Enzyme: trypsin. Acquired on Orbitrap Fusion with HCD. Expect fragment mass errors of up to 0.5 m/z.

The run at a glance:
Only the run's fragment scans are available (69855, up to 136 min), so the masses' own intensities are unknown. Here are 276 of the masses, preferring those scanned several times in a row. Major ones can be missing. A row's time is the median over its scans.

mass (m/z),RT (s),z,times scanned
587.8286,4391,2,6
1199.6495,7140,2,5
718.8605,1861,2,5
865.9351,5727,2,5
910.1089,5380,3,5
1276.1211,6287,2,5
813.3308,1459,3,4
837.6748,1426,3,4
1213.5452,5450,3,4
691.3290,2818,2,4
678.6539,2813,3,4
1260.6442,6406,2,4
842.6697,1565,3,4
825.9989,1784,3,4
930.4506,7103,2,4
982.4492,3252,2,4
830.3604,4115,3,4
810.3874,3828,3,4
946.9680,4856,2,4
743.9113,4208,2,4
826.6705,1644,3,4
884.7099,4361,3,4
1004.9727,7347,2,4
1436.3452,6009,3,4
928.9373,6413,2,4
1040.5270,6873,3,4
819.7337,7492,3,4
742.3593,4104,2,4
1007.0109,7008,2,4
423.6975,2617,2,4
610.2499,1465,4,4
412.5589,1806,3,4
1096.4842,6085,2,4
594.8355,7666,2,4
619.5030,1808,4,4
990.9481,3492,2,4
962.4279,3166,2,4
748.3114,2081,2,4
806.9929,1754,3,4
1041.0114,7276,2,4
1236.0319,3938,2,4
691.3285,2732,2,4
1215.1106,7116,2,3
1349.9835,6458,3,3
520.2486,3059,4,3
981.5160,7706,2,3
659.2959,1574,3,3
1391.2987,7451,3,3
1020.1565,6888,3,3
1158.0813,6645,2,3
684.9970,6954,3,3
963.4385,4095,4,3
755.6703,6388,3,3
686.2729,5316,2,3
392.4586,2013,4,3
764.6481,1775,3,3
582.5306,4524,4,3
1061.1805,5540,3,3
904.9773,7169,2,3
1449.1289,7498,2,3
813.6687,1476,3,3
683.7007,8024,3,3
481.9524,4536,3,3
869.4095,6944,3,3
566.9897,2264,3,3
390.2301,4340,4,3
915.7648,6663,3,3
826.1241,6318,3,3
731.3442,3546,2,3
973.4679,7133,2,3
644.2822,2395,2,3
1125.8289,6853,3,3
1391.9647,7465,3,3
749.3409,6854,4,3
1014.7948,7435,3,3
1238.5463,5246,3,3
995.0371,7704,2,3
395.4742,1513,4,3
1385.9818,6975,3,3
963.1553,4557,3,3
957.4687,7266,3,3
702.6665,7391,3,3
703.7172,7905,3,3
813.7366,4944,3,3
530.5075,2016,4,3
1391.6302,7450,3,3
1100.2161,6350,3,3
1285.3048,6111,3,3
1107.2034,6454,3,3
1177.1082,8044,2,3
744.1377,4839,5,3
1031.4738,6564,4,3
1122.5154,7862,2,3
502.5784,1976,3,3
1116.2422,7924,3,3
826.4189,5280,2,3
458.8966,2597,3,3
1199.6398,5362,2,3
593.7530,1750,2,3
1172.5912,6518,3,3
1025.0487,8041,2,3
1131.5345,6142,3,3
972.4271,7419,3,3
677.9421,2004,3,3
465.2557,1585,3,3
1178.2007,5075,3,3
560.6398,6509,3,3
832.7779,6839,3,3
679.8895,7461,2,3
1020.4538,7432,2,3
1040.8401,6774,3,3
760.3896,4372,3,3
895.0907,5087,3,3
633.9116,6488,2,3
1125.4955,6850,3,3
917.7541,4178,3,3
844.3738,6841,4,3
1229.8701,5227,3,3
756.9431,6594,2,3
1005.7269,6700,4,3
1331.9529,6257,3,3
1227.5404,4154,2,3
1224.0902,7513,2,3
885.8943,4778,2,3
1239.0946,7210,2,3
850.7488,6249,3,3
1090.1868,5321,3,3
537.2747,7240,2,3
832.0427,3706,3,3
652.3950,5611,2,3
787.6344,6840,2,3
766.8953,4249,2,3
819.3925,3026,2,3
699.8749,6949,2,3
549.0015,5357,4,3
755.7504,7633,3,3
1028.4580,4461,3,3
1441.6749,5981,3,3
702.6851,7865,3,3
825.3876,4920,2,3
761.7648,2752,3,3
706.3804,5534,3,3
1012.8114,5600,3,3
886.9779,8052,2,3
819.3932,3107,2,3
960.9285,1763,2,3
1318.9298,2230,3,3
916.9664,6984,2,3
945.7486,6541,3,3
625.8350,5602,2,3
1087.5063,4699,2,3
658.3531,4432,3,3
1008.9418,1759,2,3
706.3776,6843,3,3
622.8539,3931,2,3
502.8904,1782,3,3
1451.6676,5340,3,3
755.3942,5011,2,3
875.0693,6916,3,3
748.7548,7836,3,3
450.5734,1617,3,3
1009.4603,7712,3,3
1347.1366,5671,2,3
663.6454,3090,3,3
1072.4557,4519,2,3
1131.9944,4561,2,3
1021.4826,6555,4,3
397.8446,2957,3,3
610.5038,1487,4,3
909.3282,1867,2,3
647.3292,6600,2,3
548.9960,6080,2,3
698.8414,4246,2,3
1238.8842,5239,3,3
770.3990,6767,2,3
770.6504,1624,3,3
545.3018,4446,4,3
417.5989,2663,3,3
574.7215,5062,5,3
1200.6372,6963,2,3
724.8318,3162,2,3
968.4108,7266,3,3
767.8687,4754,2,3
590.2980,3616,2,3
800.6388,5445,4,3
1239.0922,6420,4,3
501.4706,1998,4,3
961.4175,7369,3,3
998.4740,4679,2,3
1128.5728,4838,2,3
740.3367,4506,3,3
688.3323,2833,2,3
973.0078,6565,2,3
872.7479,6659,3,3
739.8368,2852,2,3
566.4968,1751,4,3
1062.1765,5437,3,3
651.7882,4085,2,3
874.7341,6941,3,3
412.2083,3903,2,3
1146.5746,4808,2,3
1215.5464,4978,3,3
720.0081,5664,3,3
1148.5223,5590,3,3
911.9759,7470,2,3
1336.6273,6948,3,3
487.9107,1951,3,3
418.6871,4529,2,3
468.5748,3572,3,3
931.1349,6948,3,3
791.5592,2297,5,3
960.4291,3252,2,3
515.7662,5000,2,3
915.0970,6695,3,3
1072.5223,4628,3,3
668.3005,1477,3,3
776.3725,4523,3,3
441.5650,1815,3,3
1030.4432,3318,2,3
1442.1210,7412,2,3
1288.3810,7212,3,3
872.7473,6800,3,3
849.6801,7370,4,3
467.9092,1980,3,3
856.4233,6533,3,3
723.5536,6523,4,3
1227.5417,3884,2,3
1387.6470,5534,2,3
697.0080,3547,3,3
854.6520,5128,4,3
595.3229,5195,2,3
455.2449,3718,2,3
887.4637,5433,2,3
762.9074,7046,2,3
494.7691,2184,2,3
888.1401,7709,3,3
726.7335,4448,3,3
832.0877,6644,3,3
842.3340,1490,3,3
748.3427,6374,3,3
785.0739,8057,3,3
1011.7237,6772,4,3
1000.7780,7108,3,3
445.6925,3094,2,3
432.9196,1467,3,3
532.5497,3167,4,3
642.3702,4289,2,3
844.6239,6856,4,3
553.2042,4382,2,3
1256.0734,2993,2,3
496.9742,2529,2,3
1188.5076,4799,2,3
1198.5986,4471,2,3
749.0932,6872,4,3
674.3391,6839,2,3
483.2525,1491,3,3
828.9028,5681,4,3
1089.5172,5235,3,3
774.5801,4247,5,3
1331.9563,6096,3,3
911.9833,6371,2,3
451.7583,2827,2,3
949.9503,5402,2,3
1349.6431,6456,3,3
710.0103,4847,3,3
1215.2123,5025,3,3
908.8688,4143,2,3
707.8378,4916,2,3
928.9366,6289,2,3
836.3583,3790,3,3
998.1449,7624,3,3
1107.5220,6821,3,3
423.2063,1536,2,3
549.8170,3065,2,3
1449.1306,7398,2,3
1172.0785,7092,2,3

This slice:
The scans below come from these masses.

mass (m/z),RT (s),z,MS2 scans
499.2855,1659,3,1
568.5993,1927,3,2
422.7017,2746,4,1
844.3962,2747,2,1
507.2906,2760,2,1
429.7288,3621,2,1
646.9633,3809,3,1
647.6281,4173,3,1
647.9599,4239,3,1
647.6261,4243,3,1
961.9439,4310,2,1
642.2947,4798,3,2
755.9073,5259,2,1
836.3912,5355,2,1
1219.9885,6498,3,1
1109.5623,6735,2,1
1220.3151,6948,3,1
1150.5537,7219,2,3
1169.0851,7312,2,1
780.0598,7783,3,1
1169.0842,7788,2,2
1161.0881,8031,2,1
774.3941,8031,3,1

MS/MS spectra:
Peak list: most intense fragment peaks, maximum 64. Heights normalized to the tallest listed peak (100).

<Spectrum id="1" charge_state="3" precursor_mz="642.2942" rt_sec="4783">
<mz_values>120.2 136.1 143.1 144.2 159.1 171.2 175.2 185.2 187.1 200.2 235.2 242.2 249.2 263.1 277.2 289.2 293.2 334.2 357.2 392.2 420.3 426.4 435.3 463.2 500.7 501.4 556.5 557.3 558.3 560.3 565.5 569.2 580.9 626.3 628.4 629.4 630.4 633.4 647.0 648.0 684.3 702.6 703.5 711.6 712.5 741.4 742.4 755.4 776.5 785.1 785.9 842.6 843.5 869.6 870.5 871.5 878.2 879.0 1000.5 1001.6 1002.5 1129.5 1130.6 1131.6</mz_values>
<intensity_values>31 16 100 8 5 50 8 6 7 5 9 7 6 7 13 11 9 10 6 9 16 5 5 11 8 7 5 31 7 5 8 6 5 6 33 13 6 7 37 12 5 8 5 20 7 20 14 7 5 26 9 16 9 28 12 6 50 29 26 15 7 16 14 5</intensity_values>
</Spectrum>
Fragment annotation: 175.2 -> y(1); 289.2 -> y(2); 420.3 -> y(3); 557.3 -> y(4); 628.4 -> y(5); 741.4 -> y(6); 869.6 -> y(7); 435.3 -> y(7) 2+; 1000.5 -> y(8); 334.2 -> y(8) 3+; 1129.5 -> y(9); 565.5 -> y(9) 2+; 647.0 -> y(10) 2+; 711.6 -> y(11) 2+; 785.1 -> y(12) 2+; 842.6 -> y(13) 2+; 878.2 -> y(14) 2+; 171.2 -> b(2); 242.2 -> b(3); 357.2 -> b(4); 633.4 -> b(6); 463.2 -> b(8) 2+; 702.6 -> y(11)-H2O 2+; 143.1 -> a(2); 120.2 -> imm. F; 136.1 -> imm. Y; 558.3 -> y(4) 13C; 629.4 -> y(5) 13C; 870.5 -> y(7) 13C; 1001.6 -> y(8) 13C; 1130.6 -> y(9) 13C
Top hit: AVADFEYEMQLAHMNR
Assignment confidence: very strong

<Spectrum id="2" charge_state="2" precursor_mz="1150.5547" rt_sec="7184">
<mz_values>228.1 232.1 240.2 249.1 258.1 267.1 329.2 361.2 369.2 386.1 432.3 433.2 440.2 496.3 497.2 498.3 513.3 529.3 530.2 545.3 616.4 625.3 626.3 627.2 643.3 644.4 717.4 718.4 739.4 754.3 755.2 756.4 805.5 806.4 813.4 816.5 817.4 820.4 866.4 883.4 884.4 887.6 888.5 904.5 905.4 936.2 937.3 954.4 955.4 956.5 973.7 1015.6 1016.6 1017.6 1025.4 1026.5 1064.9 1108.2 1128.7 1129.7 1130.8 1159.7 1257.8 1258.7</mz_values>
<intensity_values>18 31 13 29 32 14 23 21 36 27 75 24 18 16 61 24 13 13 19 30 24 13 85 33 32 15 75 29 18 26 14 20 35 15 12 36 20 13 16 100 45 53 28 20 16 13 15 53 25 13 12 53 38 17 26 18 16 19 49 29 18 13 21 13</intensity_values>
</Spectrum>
Fragment annotation: 232.1 -> y(2); 361.2 -> y(3); 432.3 -> y(4); 545.3 -> y(5); 616.4 -> y(6); 717.4 -> y(7); 816.5 -> y(8); 887.6 -> y(9); 1015.6 -> y(10); 1128.7 -> y(11); 1257.8 -> y(12); 258.1 -> b(2); 386.1 -> b(3); 643.3 -> b(5); 240.2 -> b(2)-H2O; 369.2 -> b(3)-NH3; 496.3 -> b(4)-H2O; 497.2 -> b(4)-NH3; 625.3 -> b(5)-H2O; 626.3 -> b(5)-NH3; 754.3 -> b(6)-H2O; 883.4 -> b(7)-H2O; 954.4 -> b(8)-H2O; 1025.4 -> b(9)-H2O; 433.2 -> y(4) 13C; 498.3 -> b(4)-NH3 13C; 627.2 -> b(5)-NH3 13C; 644.4 -> b(5) 13C; 718.4 -> y(7) 13C; 755.2 -> b(6)-H2O 13C; 817.4 -> y(8) 13C; 884.4 -> b(7)-H2O 13C; 888.5 -> y(9) 13C; 1016.6 -> y(10) 13C; 1129.7 -> y(11) 13C; 1258.7 -> y(12) 13C
Top hit: QEQQEQ(deam)EAAELQAVTAIAEGR
Assignment confidence: weak
Alternatives: QEQQ(deam)EQEAAELQAVTAIAEGR, very weak

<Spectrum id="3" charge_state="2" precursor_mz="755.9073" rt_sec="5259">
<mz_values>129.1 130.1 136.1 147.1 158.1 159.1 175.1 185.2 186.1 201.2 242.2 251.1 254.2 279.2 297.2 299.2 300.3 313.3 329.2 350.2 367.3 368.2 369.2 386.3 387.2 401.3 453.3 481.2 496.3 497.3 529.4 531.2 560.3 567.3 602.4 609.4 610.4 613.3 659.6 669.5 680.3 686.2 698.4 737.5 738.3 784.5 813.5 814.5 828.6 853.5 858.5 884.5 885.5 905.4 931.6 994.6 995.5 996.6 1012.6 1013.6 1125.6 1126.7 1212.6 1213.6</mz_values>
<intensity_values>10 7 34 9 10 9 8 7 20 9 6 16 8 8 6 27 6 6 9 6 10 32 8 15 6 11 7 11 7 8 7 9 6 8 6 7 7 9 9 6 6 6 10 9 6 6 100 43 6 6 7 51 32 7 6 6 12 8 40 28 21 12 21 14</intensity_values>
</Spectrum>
Fragment annotation: 175.1 -> y(1); 401.3 -> y(3); 613.3 -> y(5); 813.5 -> y(7); 884.5 -> y(8); 1012.6 -> y(9); 1125.6 -> y(10); 1212.6 -> y(11); 186.1 -> b(2); 299.2 -> b(3); 386.3 -> b(4); 698.4 -> b(7); 995.5 -> b(10); 994.6 -> y(9)-H2O; 368.2 -> b(4)-H2O; 481.2 -> b(5)-H2O; 609.4 -> b(6)-H2O; 610.4 -> b(6)-NH3; 680.3 -> b(7)-H2O; 158.1 -> a(2) or y(1)-NH3; 814.5 -> y(7) 13C; 885.5 -> y(8) 13C; 996.6 -> b(10) 13C; 1013.6 -> y(9) 13C; 1126.7 -> y(10) 13C; 1213.6 -> y(11) 13C
Top hit: NALSLQAPCPDIIR
Assignment confidence: strong

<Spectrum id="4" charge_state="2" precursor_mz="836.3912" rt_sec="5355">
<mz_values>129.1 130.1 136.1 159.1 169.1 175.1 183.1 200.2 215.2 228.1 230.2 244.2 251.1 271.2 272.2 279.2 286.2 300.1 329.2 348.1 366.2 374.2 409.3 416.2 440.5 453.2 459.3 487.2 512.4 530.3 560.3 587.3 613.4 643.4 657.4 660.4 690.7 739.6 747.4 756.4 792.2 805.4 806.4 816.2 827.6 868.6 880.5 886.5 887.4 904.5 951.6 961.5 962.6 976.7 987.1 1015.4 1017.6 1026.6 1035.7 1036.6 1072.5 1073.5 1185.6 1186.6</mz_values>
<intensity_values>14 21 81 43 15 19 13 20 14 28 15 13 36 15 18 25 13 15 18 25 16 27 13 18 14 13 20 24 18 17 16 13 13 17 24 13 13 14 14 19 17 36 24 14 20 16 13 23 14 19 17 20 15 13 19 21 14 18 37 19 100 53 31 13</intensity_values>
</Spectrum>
Fragment annotation: 175.1 -> y(1); 409.3 -> y(3); 886.5 -> y(7); 1072.5 -> y(9); 1185.6 -> y(10); 271.2 -> b(3); 374.2 -> b(4); 487.2 -> b(5); 459.3 -> a(5); 657.4 -> y(5) or b(7); 1015.4 -> y(8) or b(10); 827.6 -> p-H2O 2+; 887.4 -> y(7) 13C; 1073.5 -> y(9) 13C; 1186.6 -> y(10) 13C
Top hit: AAQCLLGENDFTSFR
Assignment confidence: weak
Alternatives: AAQCLIGENDFTSFR, weak

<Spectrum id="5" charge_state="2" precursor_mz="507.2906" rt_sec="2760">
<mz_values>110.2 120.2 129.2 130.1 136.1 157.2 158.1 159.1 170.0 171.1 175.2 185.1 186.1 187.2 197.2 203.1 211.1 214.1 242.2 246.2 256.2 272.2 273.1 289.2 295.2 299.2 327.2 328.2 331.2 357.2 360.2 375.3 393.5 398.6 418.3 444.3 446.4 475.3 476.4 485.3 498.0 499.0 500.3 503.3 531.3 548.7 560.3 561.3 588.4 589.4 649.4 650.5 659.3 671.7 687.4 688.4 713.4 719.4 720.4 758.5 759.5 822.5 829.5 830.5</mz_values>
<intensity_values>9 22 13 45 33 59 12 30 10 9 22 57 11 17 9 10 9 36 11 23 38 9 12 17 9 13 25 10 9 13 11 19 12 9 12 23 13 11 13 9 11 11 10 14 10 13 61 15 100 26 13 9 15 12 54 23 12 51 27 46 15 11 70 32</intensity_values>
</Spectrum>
Fragment annotation: 175.2 -> y(1); 289.2 -> y(2); 418.3 -> y(3); 531.3 -> y(4); 588.4 -> y(5); 687.4 -> y(6); 758.5 -> y(7); 829.5 -> y(8); 185.1 -> b(2); 256.2 -> b(3); 327.2 -> b(4); 272.2 -> y(2)-NH3; 822.5 -> b(9)-NH3; 157.2 -> a(2); 589.4 -> y(5) 13C; 688.4 -> y(6) 13C; 759.5 -> y(7) 13C; 830.5 -> y(8) 13C
Top hit: ALAAVGLENR
Assignment confidence: very strong

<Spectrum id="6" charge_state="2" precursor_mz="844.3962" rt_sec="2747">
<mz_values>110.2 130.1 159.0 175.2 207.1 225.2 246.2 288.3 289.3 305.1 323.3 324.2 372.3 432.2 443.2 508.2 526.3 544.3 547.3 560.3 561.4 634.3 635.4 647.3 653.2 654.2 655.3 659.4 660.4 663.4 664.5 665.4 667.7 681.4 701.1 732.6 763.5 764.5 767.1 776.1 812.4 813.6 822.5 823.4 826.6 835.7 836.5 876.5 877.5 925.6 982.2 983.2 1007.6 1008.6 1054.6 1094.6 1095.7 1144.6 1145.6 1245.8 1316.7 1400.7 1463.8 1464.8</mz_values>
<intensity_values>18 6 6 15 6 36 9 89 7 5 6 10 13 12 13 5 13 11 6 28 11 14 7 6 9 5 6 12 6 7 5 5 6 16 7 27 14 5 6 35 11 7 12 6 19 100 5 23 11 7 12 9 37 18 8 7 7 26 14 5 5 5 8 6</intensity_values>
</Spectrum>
Fragment annotation: 175.2 -> y(1); 288.3 -> y(2); 547.3 -> y(5); 634.3 -> y(6); 763.5 -> y(7); 876.5 -> y(8); 1007.6 -> y(9); 1144.6 -> y(10); 1245.8 -> y(11); 1316.7 -> y(12); 1463.8 -> y(13); 732.6 -> y(13) 2+; 776.1 -> y(14) 2+; 225.2 -> b(2); 372.3 -> b(3); 443.2 -> b(4); 544.3 -> b(5); 681.4 -> b(6); 812.4 -> b(7); 925.6 -> b(8); 1054.6 -> b(9); 1400.7 -> b(13); 767.1 -> y(14)-H2O 2+; 207.1 -> b(2)-H2O; 526.3 -> b(5)-H2O; 663.4 -> b(6)-H2O; 835.7 -> p-H2O 2+; 635.4 -> y(6) 13C; 764.5 -> y(7) 13C; 813.6 -> b(7) 13C; 877.5 -> y(8) 13C; 1008.6 -> y(9) 13C; 1145.6 -> y(10) 13C; 1464.8 -> y(13) 13C
Top hit: HSFATHMLESSGDLR
Assignment confidence: very strong

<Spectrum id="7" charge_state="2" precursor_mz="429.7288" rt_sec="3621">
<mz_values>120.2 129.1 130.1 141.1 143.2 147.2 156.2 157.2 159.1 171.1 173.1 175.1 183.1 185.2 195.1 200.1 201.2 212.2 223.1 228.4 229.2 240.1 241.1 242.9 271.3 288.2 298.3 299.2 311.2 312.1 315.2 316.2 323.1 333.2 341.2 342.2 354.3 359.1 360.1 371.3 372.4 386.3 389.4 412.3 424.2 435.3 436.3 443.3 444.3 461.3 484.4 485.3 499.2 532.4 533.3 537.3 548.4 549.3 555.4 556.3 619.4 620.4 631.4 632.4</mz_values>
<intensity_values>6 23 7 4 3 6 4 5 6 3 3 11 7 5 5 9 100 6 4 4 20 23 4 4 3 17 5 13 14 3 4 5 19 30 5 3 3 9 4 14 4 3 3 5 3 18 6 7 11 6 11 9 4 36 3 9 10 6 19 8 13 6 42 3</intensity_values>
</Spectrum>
Fragment annotation: 175.1 -> y(1); 288.2 -> y(2); 435.3 -> y(3); 548.4 -> y(4); 619.4 -> y(5); 240.1 -> b(2); 311.2 -> b(3); 424.2 -> b(4); 157.2 -> y(1)-H2O; 223.1 -> b(2)-NH3; 212.2 -> a(2); 436.3 -> y(3) 13C; 620.4 -> y(5) 13C
Top hit: (pyro)-QQALM(ox)LR
Assignment confidence: strong

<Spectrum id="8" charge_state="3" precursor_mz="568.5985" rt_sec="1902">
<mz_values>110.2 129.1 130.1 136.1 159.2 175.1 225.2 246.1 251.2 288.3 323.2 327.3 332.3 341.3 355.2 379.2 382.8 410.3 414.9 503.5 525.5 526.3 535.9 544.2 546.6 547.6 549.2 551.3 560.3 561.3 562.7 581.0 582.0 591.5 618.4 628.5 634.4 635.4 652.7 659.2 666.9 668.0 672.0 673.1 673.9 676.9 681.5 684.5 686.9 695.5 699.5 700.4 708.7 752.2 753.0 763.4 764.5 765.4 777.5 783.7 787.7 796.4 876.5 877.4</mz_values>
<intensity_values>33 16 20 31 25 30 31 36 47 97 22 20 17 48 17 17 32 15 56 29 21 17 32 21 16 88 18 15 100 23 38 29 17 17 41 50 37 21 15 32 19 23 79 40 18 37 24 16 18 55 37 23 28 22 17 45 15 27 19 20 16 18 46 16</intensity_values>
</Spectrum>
Against scan 6, the neutral mass is about 16.00 Da heavier. The peaks in common include scan 6's b(2), b(5), b(6), y(1), y(2), y(6), y(7) and y(8).
Fragment annotation: 175.1 -> y(1); 288.3 -> y(2); 634.4 -> y(6); 763.4 -> y(7); 876.5 -> y(8); 581.0 -> y(10) 2+; 666.9 -> y(12) 2+; 225.2 -> b(2); 544.2 -> b(5); 681.5 -> b(6); 341.3 -> b(6) 2+; 414.9 -> b(7) 2+; 535.9 -> b(9) 2+; 765.4 -> b(14) 2+; 562.7 -> p-H2O 3+; 110.2 -> imm. H; 764.5 -> y(7) 13C; 877.4 -> y(8) 13C
Top hit: HSFATHM(ox)LESSGDLR
Assignment confidence: very strong

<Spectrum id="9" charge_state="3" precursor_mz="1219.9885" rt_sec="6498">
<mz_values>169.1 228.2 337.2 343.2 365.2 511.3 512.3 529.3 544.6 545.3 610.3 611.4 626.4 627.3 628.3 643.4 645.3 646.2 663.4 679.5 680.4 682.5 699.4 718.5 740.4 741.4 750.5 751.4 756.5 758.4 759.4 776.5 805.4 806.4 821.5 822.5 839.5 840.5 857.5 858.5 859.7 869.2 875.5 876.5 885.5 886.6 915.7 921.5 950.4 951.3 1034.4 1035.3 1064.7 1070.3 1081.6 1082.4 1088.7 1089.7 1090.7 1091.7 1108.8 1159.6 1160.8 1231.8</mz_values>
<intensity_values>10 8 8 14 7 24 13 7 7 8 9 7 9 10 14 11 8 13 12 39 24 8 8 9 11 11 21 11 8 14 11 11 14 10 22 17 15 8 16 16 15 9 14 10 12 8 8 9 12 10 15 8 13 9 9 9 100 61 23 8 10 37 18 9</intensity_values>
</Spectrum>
Fragment annotation: 343.2 -> y(3); 511.3 -> y(5); 679.5 -> y(7); 750.5 -> y(8); 821.5 -> y(9); 1088.7 -> y(12); 1159.6 -> y(13); 1034.4 -> y(23) 2+; 663.4 -> b(7); 776.5 -> b(8); 875.5 -> b(9); 228.2 -> y(2)-H2O; 645.3 -> b(7)-H2O; 758.4 -> b(8)-H2O; 857.5 -> b(9)-H2O; 751.4 -> y(8) 13C; 876.5 -> b(9) 13C; 1089.7 -> y(12) 13C; 1160.8 -> y(13) 13C
Top hit: TNSSSSVLVGPLFGSSAPAPVTVGNTAAPAVAAPAPAPVK
Assignment confidence: strong

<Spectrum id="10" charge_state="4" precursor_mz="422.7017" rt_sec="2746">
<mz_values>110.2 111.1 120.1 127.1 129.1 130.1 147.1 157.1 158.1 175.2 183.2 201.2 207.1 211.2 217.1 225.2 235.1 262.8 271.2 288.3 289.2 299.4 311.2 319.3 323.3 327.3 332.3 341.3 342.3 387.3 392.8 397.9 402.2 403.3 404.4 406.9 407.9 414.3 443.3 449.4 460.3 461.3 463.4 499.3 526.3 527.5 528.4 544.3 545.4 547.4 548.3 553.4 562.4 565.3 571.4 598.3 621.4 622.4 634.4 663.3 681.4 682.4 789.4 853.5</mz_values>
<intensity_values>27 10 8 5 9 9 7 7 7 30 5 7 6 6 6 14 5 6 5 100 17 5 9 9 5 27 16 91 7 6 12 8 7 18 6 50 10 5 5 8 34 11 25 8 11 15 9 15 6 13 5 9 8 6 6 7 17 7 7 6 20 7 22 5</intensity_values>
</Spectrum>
Same neutral mass as scan 6, at another charge and at about the same time. Shared peaks include that scan's b(2), b(5), b(6), y(1), y(2), y(5) and y(6).
Fragment annotation: 175.2 -> y(1); 288.3 -> y(2); 403.3 -> y(3); 460.3 -> y(4); 547.4 -> y(5); 634.4 -> y(6); 225.2 -> b(2); 544.3 -> b(5); 681.4 -> b(6); 341.3 -> b(6) 2+; 406.9 -> b(7) 2+; 463.4 -> b(8) 2+; 571.4 -> b(10) 2+; 157.1 -> y(1)-H2O; 271.2 -> y(2)-NH3; 207.1 -> b(2)-H2O; 526.3 -> b(5)-H2O; 663.3 -> b(6)-H2O; 397.9 -> b(7)-H2O 2+; 562.4 -> b(10)-H2O 2+; 110.2 -> imm. H; 120.1 -> imm. F; 404.4 -> y(3) 13C; 461.3 -> y(4) 13C; 545.4 -> b(5) 13C; 548.3 -> y(5) 13C; 682.4 -> b(6) 13C
Top hit: HSFATHMLESSGDLR
Assignment confidence: very strong

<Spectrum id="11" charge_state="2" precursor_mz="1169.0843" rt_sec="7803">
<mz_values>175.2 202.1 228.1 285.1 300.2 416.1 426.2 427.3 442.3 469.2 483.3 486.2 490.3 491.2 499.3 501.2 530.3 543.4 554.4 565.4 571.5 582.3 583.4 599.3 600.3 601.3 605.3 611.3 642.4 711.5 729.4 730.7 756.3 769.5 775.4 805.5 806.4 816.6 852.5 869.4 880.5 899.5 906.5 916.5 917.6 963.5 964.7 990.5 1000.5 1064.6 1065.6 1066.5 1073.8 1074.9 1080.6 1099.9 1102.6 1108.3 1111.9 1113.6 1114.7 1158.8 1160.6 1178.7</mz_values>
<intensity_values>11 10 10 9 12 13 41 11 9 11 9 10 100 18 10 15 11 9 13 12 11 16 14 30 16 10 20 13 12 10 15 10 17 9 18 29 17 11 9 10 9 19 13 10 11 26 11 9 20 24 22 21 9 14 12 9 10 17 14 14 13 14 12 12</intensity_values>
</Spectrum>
Fragment annotation: 175.2 -> y(1); 490.3 -> y(4); 605.3 -> y(5); 775.4 -> y(7); 906.5 -> y(8); 963.5 -> y(9); 1064.6 -> y(10); 202.1 -> b(2); 486.2 -> b(5); 599.3 -> b(6); 469.2 -> b(5)-NH3; 582.3 -> b(6)-NH3; 729.4 -> b(7)-NH3; 571.5 -> a(6); 805.5 -> a(8); 491.2 -> y(4) 13C; 600.3 -> b(6) 13C; 964.7 -> y(9) 13C
Top hit: NSLGNLFSVEVLTGMGIDPAM(ox)R
Assignment confidence: very strong

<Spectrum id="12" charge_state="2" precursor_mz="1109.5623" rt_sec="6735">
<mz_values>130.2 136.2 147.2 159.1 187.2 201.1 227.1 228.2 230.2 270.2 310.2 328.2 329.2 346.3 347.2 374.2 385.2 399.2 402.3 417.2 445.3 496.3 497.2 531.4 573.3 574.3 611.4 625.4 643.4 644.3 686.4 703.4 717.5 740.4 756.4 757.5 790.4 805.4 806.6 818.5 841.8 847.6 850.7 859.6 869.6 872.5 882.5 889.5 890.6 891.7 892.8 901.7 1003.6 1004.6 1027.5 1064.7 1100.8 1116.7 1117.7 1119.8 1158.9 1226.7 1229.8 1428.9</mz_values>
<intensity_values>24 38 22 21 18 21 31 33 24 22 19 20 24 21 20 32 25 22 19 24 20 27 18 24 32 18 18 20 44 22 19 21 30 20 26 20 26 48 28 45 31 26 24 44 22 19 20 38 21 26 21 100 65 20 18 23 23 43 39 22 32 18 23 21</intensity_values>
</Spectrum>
Fragment annotation: 147.2 -> y(1); 402.3 -> y(4); 531.4 -> y(5); 717.5 -> y(7); 818.5 -> y(8); 889.5 -> y(9); 1003.6 -> y(10); 1116.7 -> y(11); 1229.8 -> y(12); 1428.9 -> y(14); 901.7 -> y(17) 2+; 201.1 -> b(2); 417.2 -> b(4); 643.4 -> b(6); 790.4 -> b(7); 130.2 -> y(1)-NH3; 872.5 -> y(9)-NH3; 270.2 -> b(3)-H2O; 399.2 -> b(4)-H2O; 496.3 -> b(5)-H2O; 625.4 -> b(6)-H2O; 1100.8 -> p-H2O 2+; 644.3 -> b(6) 13C; 890.6 -> y(9) 13C; 1004.6 -> y(10) 13C; 1117.7 -> y(11) 13C
Top hit: AESEPEFAQLINATSVEAIAK
Assignment confidence: very strong

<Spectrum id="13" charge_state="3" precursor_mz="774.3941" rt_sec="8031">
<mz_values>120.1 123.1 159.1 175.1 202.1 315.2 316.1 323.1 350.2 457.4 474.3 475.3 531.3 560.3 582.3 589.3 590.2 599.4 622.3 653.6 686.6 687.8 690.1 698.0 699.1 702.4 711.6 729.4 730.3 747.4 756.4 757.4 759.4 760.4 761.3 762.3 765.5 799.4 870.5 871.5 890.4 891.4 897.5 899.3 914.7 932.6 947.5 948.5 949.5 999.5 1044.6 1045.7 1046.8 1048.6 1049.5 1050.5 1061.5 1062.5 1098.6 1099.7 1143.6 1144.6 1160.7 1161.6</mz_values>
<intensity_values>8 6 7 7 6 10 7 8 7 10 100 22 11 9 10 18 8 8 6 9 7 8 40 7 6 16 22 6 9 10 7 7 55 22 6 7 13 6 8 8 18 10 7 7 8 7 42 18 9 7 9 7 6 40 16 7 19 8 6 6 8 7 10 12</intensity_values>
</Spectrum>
Compared with scan 11, this peptide measures about 15.99 Da lighter. Shared peaks include that scan's b(2), b(6) and y(1). Shifted by that mass: that scan's y(4) to 474.3, y(5) to 589.3, y(7) to 759.4, y(8) to 890.4, y(9) to 947.5.
Fragment annotation: 175.1 -> y(1); 474.3 -> y(4); 589.3 -> y(5); 702.4 -> y(6); 759.4 -> y(7); 890.4 -> y(8); 947.5 -> y(9); 1048.6 -> y(10); 1161.6 -> y(11); 202.1 -> b(2); 315.2 -> b(3); 599.4 -> b(6); 932.6 -> b(9); 1061.5 -> b(10); 531.3 -> b(10) 2+; 1160.7 -> b(11); 582.3 -> b(6)-NH3; 729.4 -> b(7)-NH3; 1044.6 -> b(10)-NH3; 999.5 -> b(20)-H2O 2+; 1143.6 -> y(11)-H2O or b(11)-NH3; 120.1 -> imm. F; 475.3 -> y(4) 13C; 590.2 -> y(5) 13C; 760.4 -> y(7) 13C; 891.4 -> y(8) 13C; 948.5 -> y(9) 13C; 1045.7 -> b(10)-NH3 13C; 1049.5 -> y(10) 13C; 1062.5 -> b(10) 13C
Top hit: NSLGNLFSVEVLTGMGIDPAMR
Assignment confidence: very strong

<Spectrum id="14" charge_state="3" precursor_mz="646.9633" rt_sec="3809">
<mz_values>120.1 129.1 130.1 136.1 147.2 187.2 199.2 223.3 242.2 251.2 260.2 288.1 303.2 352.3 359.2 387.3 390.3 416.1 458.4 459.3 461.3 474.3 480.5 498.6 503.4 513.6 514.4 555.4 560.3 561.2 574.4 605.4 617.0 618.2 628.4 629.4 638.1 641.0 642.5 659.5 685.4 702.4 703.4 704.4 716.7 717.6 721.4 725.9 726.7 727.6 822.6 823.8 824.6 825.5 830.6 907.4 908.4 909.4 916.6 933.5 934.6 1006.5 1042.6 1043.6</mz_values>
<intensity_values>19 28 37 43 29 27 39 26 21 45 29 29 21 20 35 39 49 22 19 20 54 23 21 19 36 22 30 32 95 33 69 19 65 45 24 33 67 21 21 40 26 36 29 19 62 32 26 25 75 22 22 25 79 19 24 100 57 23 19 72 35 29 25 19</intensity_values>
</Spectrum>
Fragment annotation: 147.2 -> y(1); 390.3 -> y(4); 461.3 -> y(5); 574.4 -> y(6); 702.4 -> y(7); 830.6 -> y(8); 933.5 -> y(9); 260.2 -> b(4) 2+; 721.4 -> b(6); 907.4 -> b(8); 1006.5 -> b(9); 555.4 -> b(10) 2+; 685.4 -> y(7)-NH3; 458.4 -> y(9)-H2O 2+; 129.1 -> y(1)-H2O or b(2) 2+; 641.0 -> p-H2O 3+; 908.4 -> b(8) 13C; 934.6 -> y(9) 13C
Top hit: KQM[+15.9949]DVCADVCQQIAGGEK
Assignment confidence: strong

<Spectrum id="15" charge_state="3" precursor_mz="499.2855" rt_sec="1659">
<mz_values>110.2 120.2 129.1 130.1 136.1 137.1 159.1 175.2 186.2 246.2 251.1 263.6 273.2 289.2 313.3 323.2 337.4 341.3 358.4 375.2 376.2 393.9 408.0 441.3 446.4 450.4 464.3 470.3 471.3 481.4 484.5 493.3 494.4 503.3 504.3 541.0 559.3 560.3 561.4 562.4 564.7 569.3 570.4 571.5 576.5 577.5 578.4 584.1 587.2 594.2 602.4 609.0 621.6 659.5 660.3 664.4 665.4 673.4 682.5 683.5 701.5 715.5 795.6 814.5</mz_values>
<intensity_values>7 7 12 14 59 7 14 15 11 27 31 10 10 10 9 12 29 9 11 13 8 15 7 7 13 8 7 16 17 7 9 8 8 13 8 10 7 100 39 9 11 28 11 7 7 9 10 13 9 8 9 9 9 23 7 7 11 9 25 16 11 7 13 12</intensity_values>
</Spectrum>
Fragment annotation: 341.3 -> y(3); 470.3 -> y(4); 569.3 -> y(5); 682.5 -> y(6); 795.6 -> y(7); 471.3 -> b(4); 602.4 -> b(5); 701.5 -> b(6); 814.5 -> b(7); 408.0 -> b(7) 2+; 464.3 -> b(8) 2+; 664.4 -> y(6)-H2O; 665.4 -> y(6)-NH3; 129.1 -> a(1) or y(1)-H2O; 110.2 -> imm. H; 570.4 -> y(5) 13C
Top hit: RKGEMVLIVEGHK
Assignment confidence: very strong

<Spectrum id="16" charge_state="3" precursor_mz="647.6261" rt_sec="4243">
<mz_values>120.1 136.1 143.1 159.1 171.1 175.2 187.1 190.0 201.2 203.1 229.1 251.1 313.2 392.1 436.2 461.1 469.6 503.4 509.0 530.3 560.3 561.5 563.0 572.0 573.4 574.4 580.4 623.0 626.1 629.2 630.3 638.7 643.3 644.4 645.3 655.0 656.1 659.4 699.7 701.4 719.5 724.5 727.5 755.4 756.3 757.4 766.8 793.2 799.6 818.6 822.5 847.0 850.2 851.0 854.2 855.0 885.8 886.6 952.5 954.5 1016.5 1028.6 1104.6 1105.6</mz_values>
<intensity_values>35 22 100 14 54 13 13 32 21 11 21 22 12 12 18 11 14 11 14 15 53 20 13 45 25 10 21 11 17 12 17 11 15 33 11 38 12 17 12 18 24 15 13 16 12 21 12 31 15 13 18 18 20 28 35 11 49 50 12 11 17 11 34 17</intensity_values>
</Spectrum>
Relative to scan 1, the neutral mass is about 16.00 Da heavier. Shared peaks include that scan's b(2) and y(1). Moved by the same mass: that scan's y(3) to 436.2, y(4) to 573.4, y(5) to 644.4, y(6) to 757.4, y(8) to 1016.5.
Fragment annotation: 175.2 -> y(1); 436.2 -> y(3); 573.4 -> y(4); 644.4 -> y(5); 757.4 -> y(6); 1016.5 -> y(8); 509.0 -> y(8) 2+; 655.0 -> y(10) 2+; 719.5 -> y(11) 2+; 793.2 -> y(12) 2+; 171.1 -> b(2); 143.1 -> a(2); 885.8 -> y(14) 2+ or y(7); 120.1 -> imm. F; 136.1 -> imm. Y; 574.4 -> y(4) 13C; 645.3 -> y(5) 13C
Top hit: AVADFEYEMQLAHM(ox)NR
Assignment confidence: very strong

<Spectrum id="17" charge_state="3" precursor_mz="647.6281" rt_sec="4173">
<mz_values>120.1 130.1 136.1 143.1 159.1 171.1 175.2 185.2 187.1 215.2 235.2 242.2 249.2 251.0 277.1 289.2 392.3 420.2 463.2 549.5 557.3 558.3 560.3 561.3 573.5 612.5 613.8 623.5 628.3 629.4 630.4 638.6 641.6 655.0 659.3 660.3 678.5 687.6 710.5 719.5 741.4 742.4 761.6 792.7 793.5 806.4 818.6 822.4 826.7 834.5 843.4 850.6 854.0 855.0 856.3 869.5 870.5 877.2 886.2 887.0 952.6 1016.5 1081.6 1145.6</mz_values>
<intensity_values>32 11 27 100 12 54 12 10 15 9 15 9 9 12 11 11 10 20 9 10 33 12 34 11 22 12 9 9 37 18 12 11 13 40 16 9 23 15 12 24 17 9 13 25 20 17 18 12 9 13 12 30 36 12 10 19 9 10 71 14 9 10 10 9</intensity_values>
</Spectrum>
The same precursor as scan 16. A modification may sit on another residue here, which would move the fragments between the two sites. The peaks in common include scan 16's b(2), y(1), y(8), y(10) 2+ and y(11) 2+.
Fragment annotation: 175.2 -> y(1); 289.2 -> y(2); 420.2 -> y(3); 557.3 -> y(4); 628.3 -> y(5); 741.4 -> y(6); 869.5 -> y(7); 1016.5 -> y(8); 1145.6 -> y(9); 573.5 -> y(9) 2+; 655.0 -> y(10) 2+; 719.5 -> y(11) 2+; 850.6 -> y(13) 2+; 886.2 -> y(14) 2+; 171.1 -> b(2); 242.2 -> b(3); 463.2 -> b(8) 2+; 761.6 -> b(13) 2+; 710.5 -> y(11)-H2O 2+; 143.1 -> a(2); 120.1 -> imm. F; 136.1 -> imm. Y; 558.3 -> y(4) 13C; 629.4 -> y(5) 13C; 742.4 -> y(6) 13C; 870.5 -> y(7) 13C
Top hit: AVADFEYEM(ox)QLAHMNR
Assignment confidence: very strong

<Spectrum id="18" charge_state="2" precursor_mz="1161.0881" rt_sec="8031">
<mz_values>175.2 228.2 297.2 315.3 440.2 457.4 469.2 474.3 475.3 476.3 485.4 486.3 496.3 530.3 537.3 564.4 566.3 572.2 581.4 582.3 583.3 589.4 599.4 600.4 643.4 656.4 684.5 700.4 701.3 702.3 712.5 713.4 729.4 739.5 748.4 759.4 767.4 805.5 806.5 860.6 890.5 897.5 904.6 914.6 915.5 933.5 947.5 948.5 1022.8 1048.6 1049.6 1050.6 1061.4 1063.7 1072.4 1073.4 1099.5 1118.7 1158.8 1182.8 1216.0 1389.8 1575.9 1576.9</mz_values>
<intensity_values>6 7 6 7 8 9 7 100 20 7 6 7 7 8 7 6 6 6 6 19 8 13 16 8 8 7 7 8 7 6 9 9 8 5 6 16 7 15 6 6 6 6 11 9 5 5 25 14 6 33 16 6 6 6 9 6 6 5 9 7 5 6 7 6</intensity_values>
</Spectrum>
Same neutral mass as scan 13, in a different charge state and at about the same time. Shared peaks include scan 13's b(6), y(1), y(4), y(5), y(7), y(8), y(9) and y(10).
Fragment annotation: 175.2 -> y(1); 474.3 -> y(4); 589.4 -> y(5); 759.4 -> y(7); 890.5 -> y(8); 947.5 -> y(9); 1048.6 -> y(10); 1389.8 -> y(13); 1575.9 -> y(15); 315.3 -> b(3); 486.3 -> b(5); 599.4 -> b(6); 684.5 -> y(6)-H2O; 297.2 -> b(3)-H2O; 469.2 -> b(5)-NH3; 582.3 -> b(6)-NH3; 729.4 -> b(7)-NH3; 914.6 -> b(9)-H2O; 805.5 -> a(8); 904.6 -> a(9); 475.3 -> y(4) 13C; 583.3 -> b(6)-NH3 13C; 600.4 -> b(6) 13C; 948.5 -> y(9) 13C; 1049.6 -> y(10) 13C; 1576.9 -> y(15) 13C
Top hit: NSLGNLFSVEVLTGMGIDPAMR
Assignment confidence: very strong

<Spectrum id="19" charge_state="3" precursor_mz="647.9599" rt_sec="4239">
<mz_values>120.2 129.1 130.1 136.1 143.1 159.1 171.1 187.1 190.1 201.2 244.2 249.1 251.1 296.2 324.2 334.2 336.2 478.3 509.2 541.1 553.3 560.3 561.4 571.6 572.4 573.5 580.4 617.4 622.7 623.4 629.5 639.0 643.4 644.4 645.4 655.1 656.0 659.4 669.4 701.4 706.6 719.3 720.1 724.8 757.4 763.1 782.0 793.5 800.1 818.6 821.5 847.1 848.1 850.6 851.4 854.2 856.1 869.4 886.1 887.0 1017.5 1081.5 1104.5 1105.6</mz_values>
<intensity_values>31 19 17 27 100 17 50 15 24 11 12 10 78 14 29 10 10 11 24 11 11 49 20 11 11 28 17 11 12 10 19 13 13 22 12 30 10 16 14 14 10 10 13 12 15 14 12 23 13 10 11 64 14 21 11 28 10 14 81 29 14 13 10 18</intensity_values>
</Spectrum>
Fragment annotation: 644.4 -> y(5); 757.4 -> y(6); 509.2 -> y(8) 2+; 655.1 -> y(10) 2+; 719.3 -> y(11) 2+; 850.6 -> y(13) 2+; 886.1 -> y(14) 2+; 171.1 -> b(2); 143.1 -> a(2); 573.5 -> y(9) 2+ or y(4); 120.2 -> imm. F; 136.1 -> imm. Y
Top hit: AVADFEYEMQLAHM(ox)NR picked at isotope +1
Assignment confidence: strong

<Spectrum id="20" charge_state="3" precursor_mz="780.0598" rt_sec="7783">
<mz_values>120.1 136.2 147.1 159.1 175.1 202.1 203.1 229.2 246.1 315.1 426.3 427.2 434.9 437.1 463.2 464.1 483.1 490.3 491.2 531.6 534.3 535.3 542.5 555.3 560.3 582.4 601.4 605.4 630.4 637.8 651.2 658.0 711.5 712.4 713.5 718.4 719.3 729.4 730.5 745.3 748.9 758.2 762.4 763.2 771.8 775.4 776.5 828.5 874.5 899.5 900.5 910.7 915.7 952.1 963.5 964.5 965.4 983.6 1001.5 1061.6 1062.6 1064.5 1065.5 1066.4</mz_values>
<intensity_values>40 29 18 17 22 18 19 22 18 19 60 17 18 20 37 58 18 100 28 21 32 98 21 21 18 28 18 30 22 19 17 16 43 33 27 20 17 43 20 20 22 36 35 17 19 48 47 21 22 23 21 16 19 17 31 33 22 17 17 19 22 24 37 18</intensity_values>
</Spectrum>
Fragment annotation: 175.1 -> y(1); 490.3 -> y(4); 605.4 -> y(5); 718.4 -> y(6); 775.4 -> y(7); 963.5 -> y(9); 1064.5 -> y(10); 983.6 -> y(18) 2+; 202.1 -> b(2); 315.1 -> b(3); 1061.6 -> b(10); 729.4 -> b(7)-NH3; 915.7 -> b(18)-H2O 2+; 120.1 -> imm. F; 491.2 -> y(4) 13C; 730.5 -> b(7)-NH3 13C
Top hit: NSLGNLFSVEVLTGMGIDPAM(ox)R picked at isotope +1
Assignment confidence: strong

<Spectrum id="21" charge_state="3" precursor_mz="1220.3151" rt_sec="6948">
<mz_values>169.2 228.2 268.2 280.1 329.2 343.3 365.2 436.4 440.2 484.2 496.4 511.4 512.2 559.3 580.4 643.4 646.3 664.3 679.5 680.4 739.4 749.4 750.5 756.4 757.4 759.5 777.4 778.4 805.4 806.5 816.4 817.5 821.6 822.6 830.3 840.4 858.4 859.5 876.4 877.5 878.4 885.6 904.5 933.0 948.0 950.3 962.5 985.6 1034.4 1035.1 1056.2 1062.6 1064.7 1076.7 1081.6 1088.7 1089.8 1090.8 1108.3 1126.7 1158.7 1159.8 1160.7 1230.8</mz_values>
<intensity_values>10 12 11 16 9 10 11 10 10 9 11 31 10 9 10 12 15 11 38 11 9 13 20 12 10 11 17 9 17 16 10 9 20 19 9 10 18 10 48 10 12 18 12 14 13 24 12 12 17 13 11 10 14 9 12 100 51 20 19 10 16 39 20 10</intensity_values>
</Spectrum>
Against scan 9, this peptide measures about 0.98 Da heavier. The peaks in common include that scan's y(3), y(5), y(7), y(8), y(9), y(12), y(13) and y(23) 2+.
Fragment annotation: 343.3 -> y(3); 511.4 -> y(5); 679.5 -> y(7); 750.5 -> y(8); 821.6 -> y(9); 496.4 -> y(11) 2+; 1088.7 -> y(12); 1159.8 -> y(13); 580.4 -> y(13) 2+; 1230.8 -> y(14); 950.3 -> y(21) 2+; 985.6 -> y(22) 2+; 1034.4 -> y(23) 2+; 664.3 -> b(7); 777.4 -> b(8); 876.4 -> b(9); 228.2 -> y(2)-H2O; 646.3 -> b(7)-H2O; 749.4 -> a(8); 512.2 -> y(5) 13C; 680.4 -> y(7) 13C; 778.4 -> b(8) 13C; 877.5 -> b(9) 13C; 1089.8 -> y(12) 13C; 1160.7 -> y(13) 13C
Top hit: TN(deam)SSSSVLVGPLFGSSAPAPVTVGNTAAPAVAAPAPAPVK
Assignment confidence: strong

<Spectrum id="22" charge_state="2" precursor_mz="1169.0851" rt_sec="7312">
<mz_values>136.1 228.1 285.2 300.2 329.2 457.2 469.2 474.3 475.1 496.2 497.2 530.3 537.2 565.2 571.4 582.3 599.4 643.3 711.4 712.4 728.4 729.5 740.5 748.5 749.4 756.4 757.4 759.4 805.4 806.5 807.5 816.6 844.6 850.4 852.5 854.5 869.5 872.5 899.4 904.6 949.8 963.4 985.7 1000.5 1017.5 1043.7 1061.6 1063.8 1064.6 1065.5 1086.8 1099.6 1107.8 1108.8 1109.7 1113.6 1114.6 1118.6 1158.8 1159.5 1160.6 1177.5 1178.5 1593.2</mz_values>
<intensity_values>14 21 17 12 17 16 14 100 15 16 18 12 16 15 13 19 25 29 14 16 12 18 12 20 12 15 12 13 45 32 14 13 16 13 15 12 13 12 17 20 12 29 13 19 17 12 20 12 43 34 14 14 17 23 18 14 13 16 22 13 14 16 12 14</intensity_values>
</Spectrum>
The same precursor as scan 11, but 8 min earlier. A modification may sit on another residue here, which would move the fragments between the two sites. Recurring here: scan 11's b(6), y(9) and y(10).
Fragment annotation: 474.3 -> y(4); 759.4 -> y(7); 963.4 -> y(9); 1064.6 -> y(10); 1177.5 -> y(11); 599.4 -> b(6); 1061.6 -> b(10); 457.2 -> y(4)-NH3; 469.2 -> b(5)-NH3; 582.3 -> b(6)-NH3; 728.4 -> b(7)-H2O; 729.5 -> b(7)-NH3; 816.6 -> b(8)-NH3; 571.4 -> a(6); 805.4 -> a(8); 904.6 -> a(9); 475.1 -> y(4) 13C; 1065.5 -> y(10) 13C; 1178.5 -> y(11) 13C
Top hit: NSLGNLFSVEVLTGM(ox)GIDPAMR
Assignment confidence: strong

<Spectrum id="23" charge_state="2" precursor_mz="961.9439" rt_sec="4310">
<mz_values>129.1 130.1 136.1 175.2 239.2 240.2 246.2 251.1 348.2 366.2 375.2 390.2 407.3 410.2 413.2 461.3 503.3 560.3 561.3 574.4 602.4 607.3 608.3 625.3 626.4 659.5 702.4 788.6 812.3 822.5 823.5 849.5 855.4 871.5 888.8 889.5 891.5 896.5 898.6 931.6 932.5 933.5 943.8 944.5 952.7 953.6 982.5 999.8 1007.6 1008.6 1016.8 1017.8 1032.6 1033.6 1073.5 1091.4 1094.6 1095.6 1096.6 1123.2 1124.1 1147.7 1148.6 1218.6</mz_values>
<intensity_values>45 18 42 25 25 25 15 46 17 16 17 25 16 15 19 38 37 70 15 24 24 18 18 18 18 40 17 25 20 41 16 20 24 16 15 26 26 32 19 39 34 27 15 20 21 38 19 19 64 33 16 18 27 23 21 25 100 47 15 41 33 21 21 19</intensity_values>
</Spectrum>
Against scan 14, this peptide measures about 15.99 Da lighter. The peaks in common include scan 14's y(4), y(5), y(7) and y(9). Shifted by that mass: that scan's b(8) to 891.5.
Fragment annotation: 390.2 -> y(4); 461.3 -> y(5); 702.4 -> y(7); 933.5 -> y(9); 1032.6 -> y(10); 1218.6 -> y(12); 503.3 -> b(4); 602.4 -> b(5); 891.5 -> b(8); 129.1 -> y(1)-H2O; 239.2 -> b(2)-H2O; 574.4 -> y(6) or a(5)
Top hit: KQMDVCADVCQQIAGGEK
Assignment confidence: strong

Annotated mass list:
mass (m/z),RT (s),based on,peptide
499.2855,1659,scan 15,RKGEMVLIVEGHK
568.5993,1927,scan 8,HSFATHM(ox)LESSGDLR
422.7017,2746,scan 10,HSFATHMLESSGDLR
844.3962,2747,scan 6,HSFATHMLESSGDLR
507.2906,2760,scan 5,ALAAVGLENR
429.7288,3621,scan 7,(pyro)-QQALM(ox)LR
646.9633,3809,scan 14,KQM[+15.9949]DVCADVCQQIAGGEK
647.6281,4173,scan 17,AVADFEYEM(ox)QLAHMNR
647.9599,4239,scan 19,AVADFEYEMQLAHM(ox)NR picked at isotope +1
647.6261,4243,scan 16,AVADFEYEMQLAHM(ox)NR
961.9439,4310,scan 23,KQMDVCADVCQQIAGGEK
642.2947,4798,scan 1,AVADFEYEMQLAHMNR
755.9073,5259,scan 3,NALSLQAPCPDIIR
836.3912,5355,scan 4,AAQCLLGENDFTSFR (I or L uncertain)
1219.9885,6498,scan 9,TNSSSSVLVGPLFGSSAPAPVTVGNTAAPAVAAPAPAPVK
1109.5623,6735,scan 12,AESEPEFAQLINATSVEAIAK
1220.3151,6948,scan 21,TN(deam)SSSSVLVGPLFGSSAPAPVTVGNTAAPAVAAPAPAPVK
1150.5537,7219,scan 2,QEQQEQ(deam)EAAELQAVTAIAEGR (site uncertain)
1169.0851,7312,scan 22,NSLGNLFSVEVLTGM(ox)GIDPAMR
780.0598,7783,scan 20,NSLGNLFSVEVLTGMGIDPAM(ox)R picked at isotope +1
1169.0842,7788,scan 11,NSLGNLFSVEVLTGMGIDPAM(ox)R
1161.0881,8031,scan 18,NSLGNLFSVEVLTGMGIDPAMR
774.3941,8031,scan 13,NSLGNLFSVEVLTGMGIDPAMR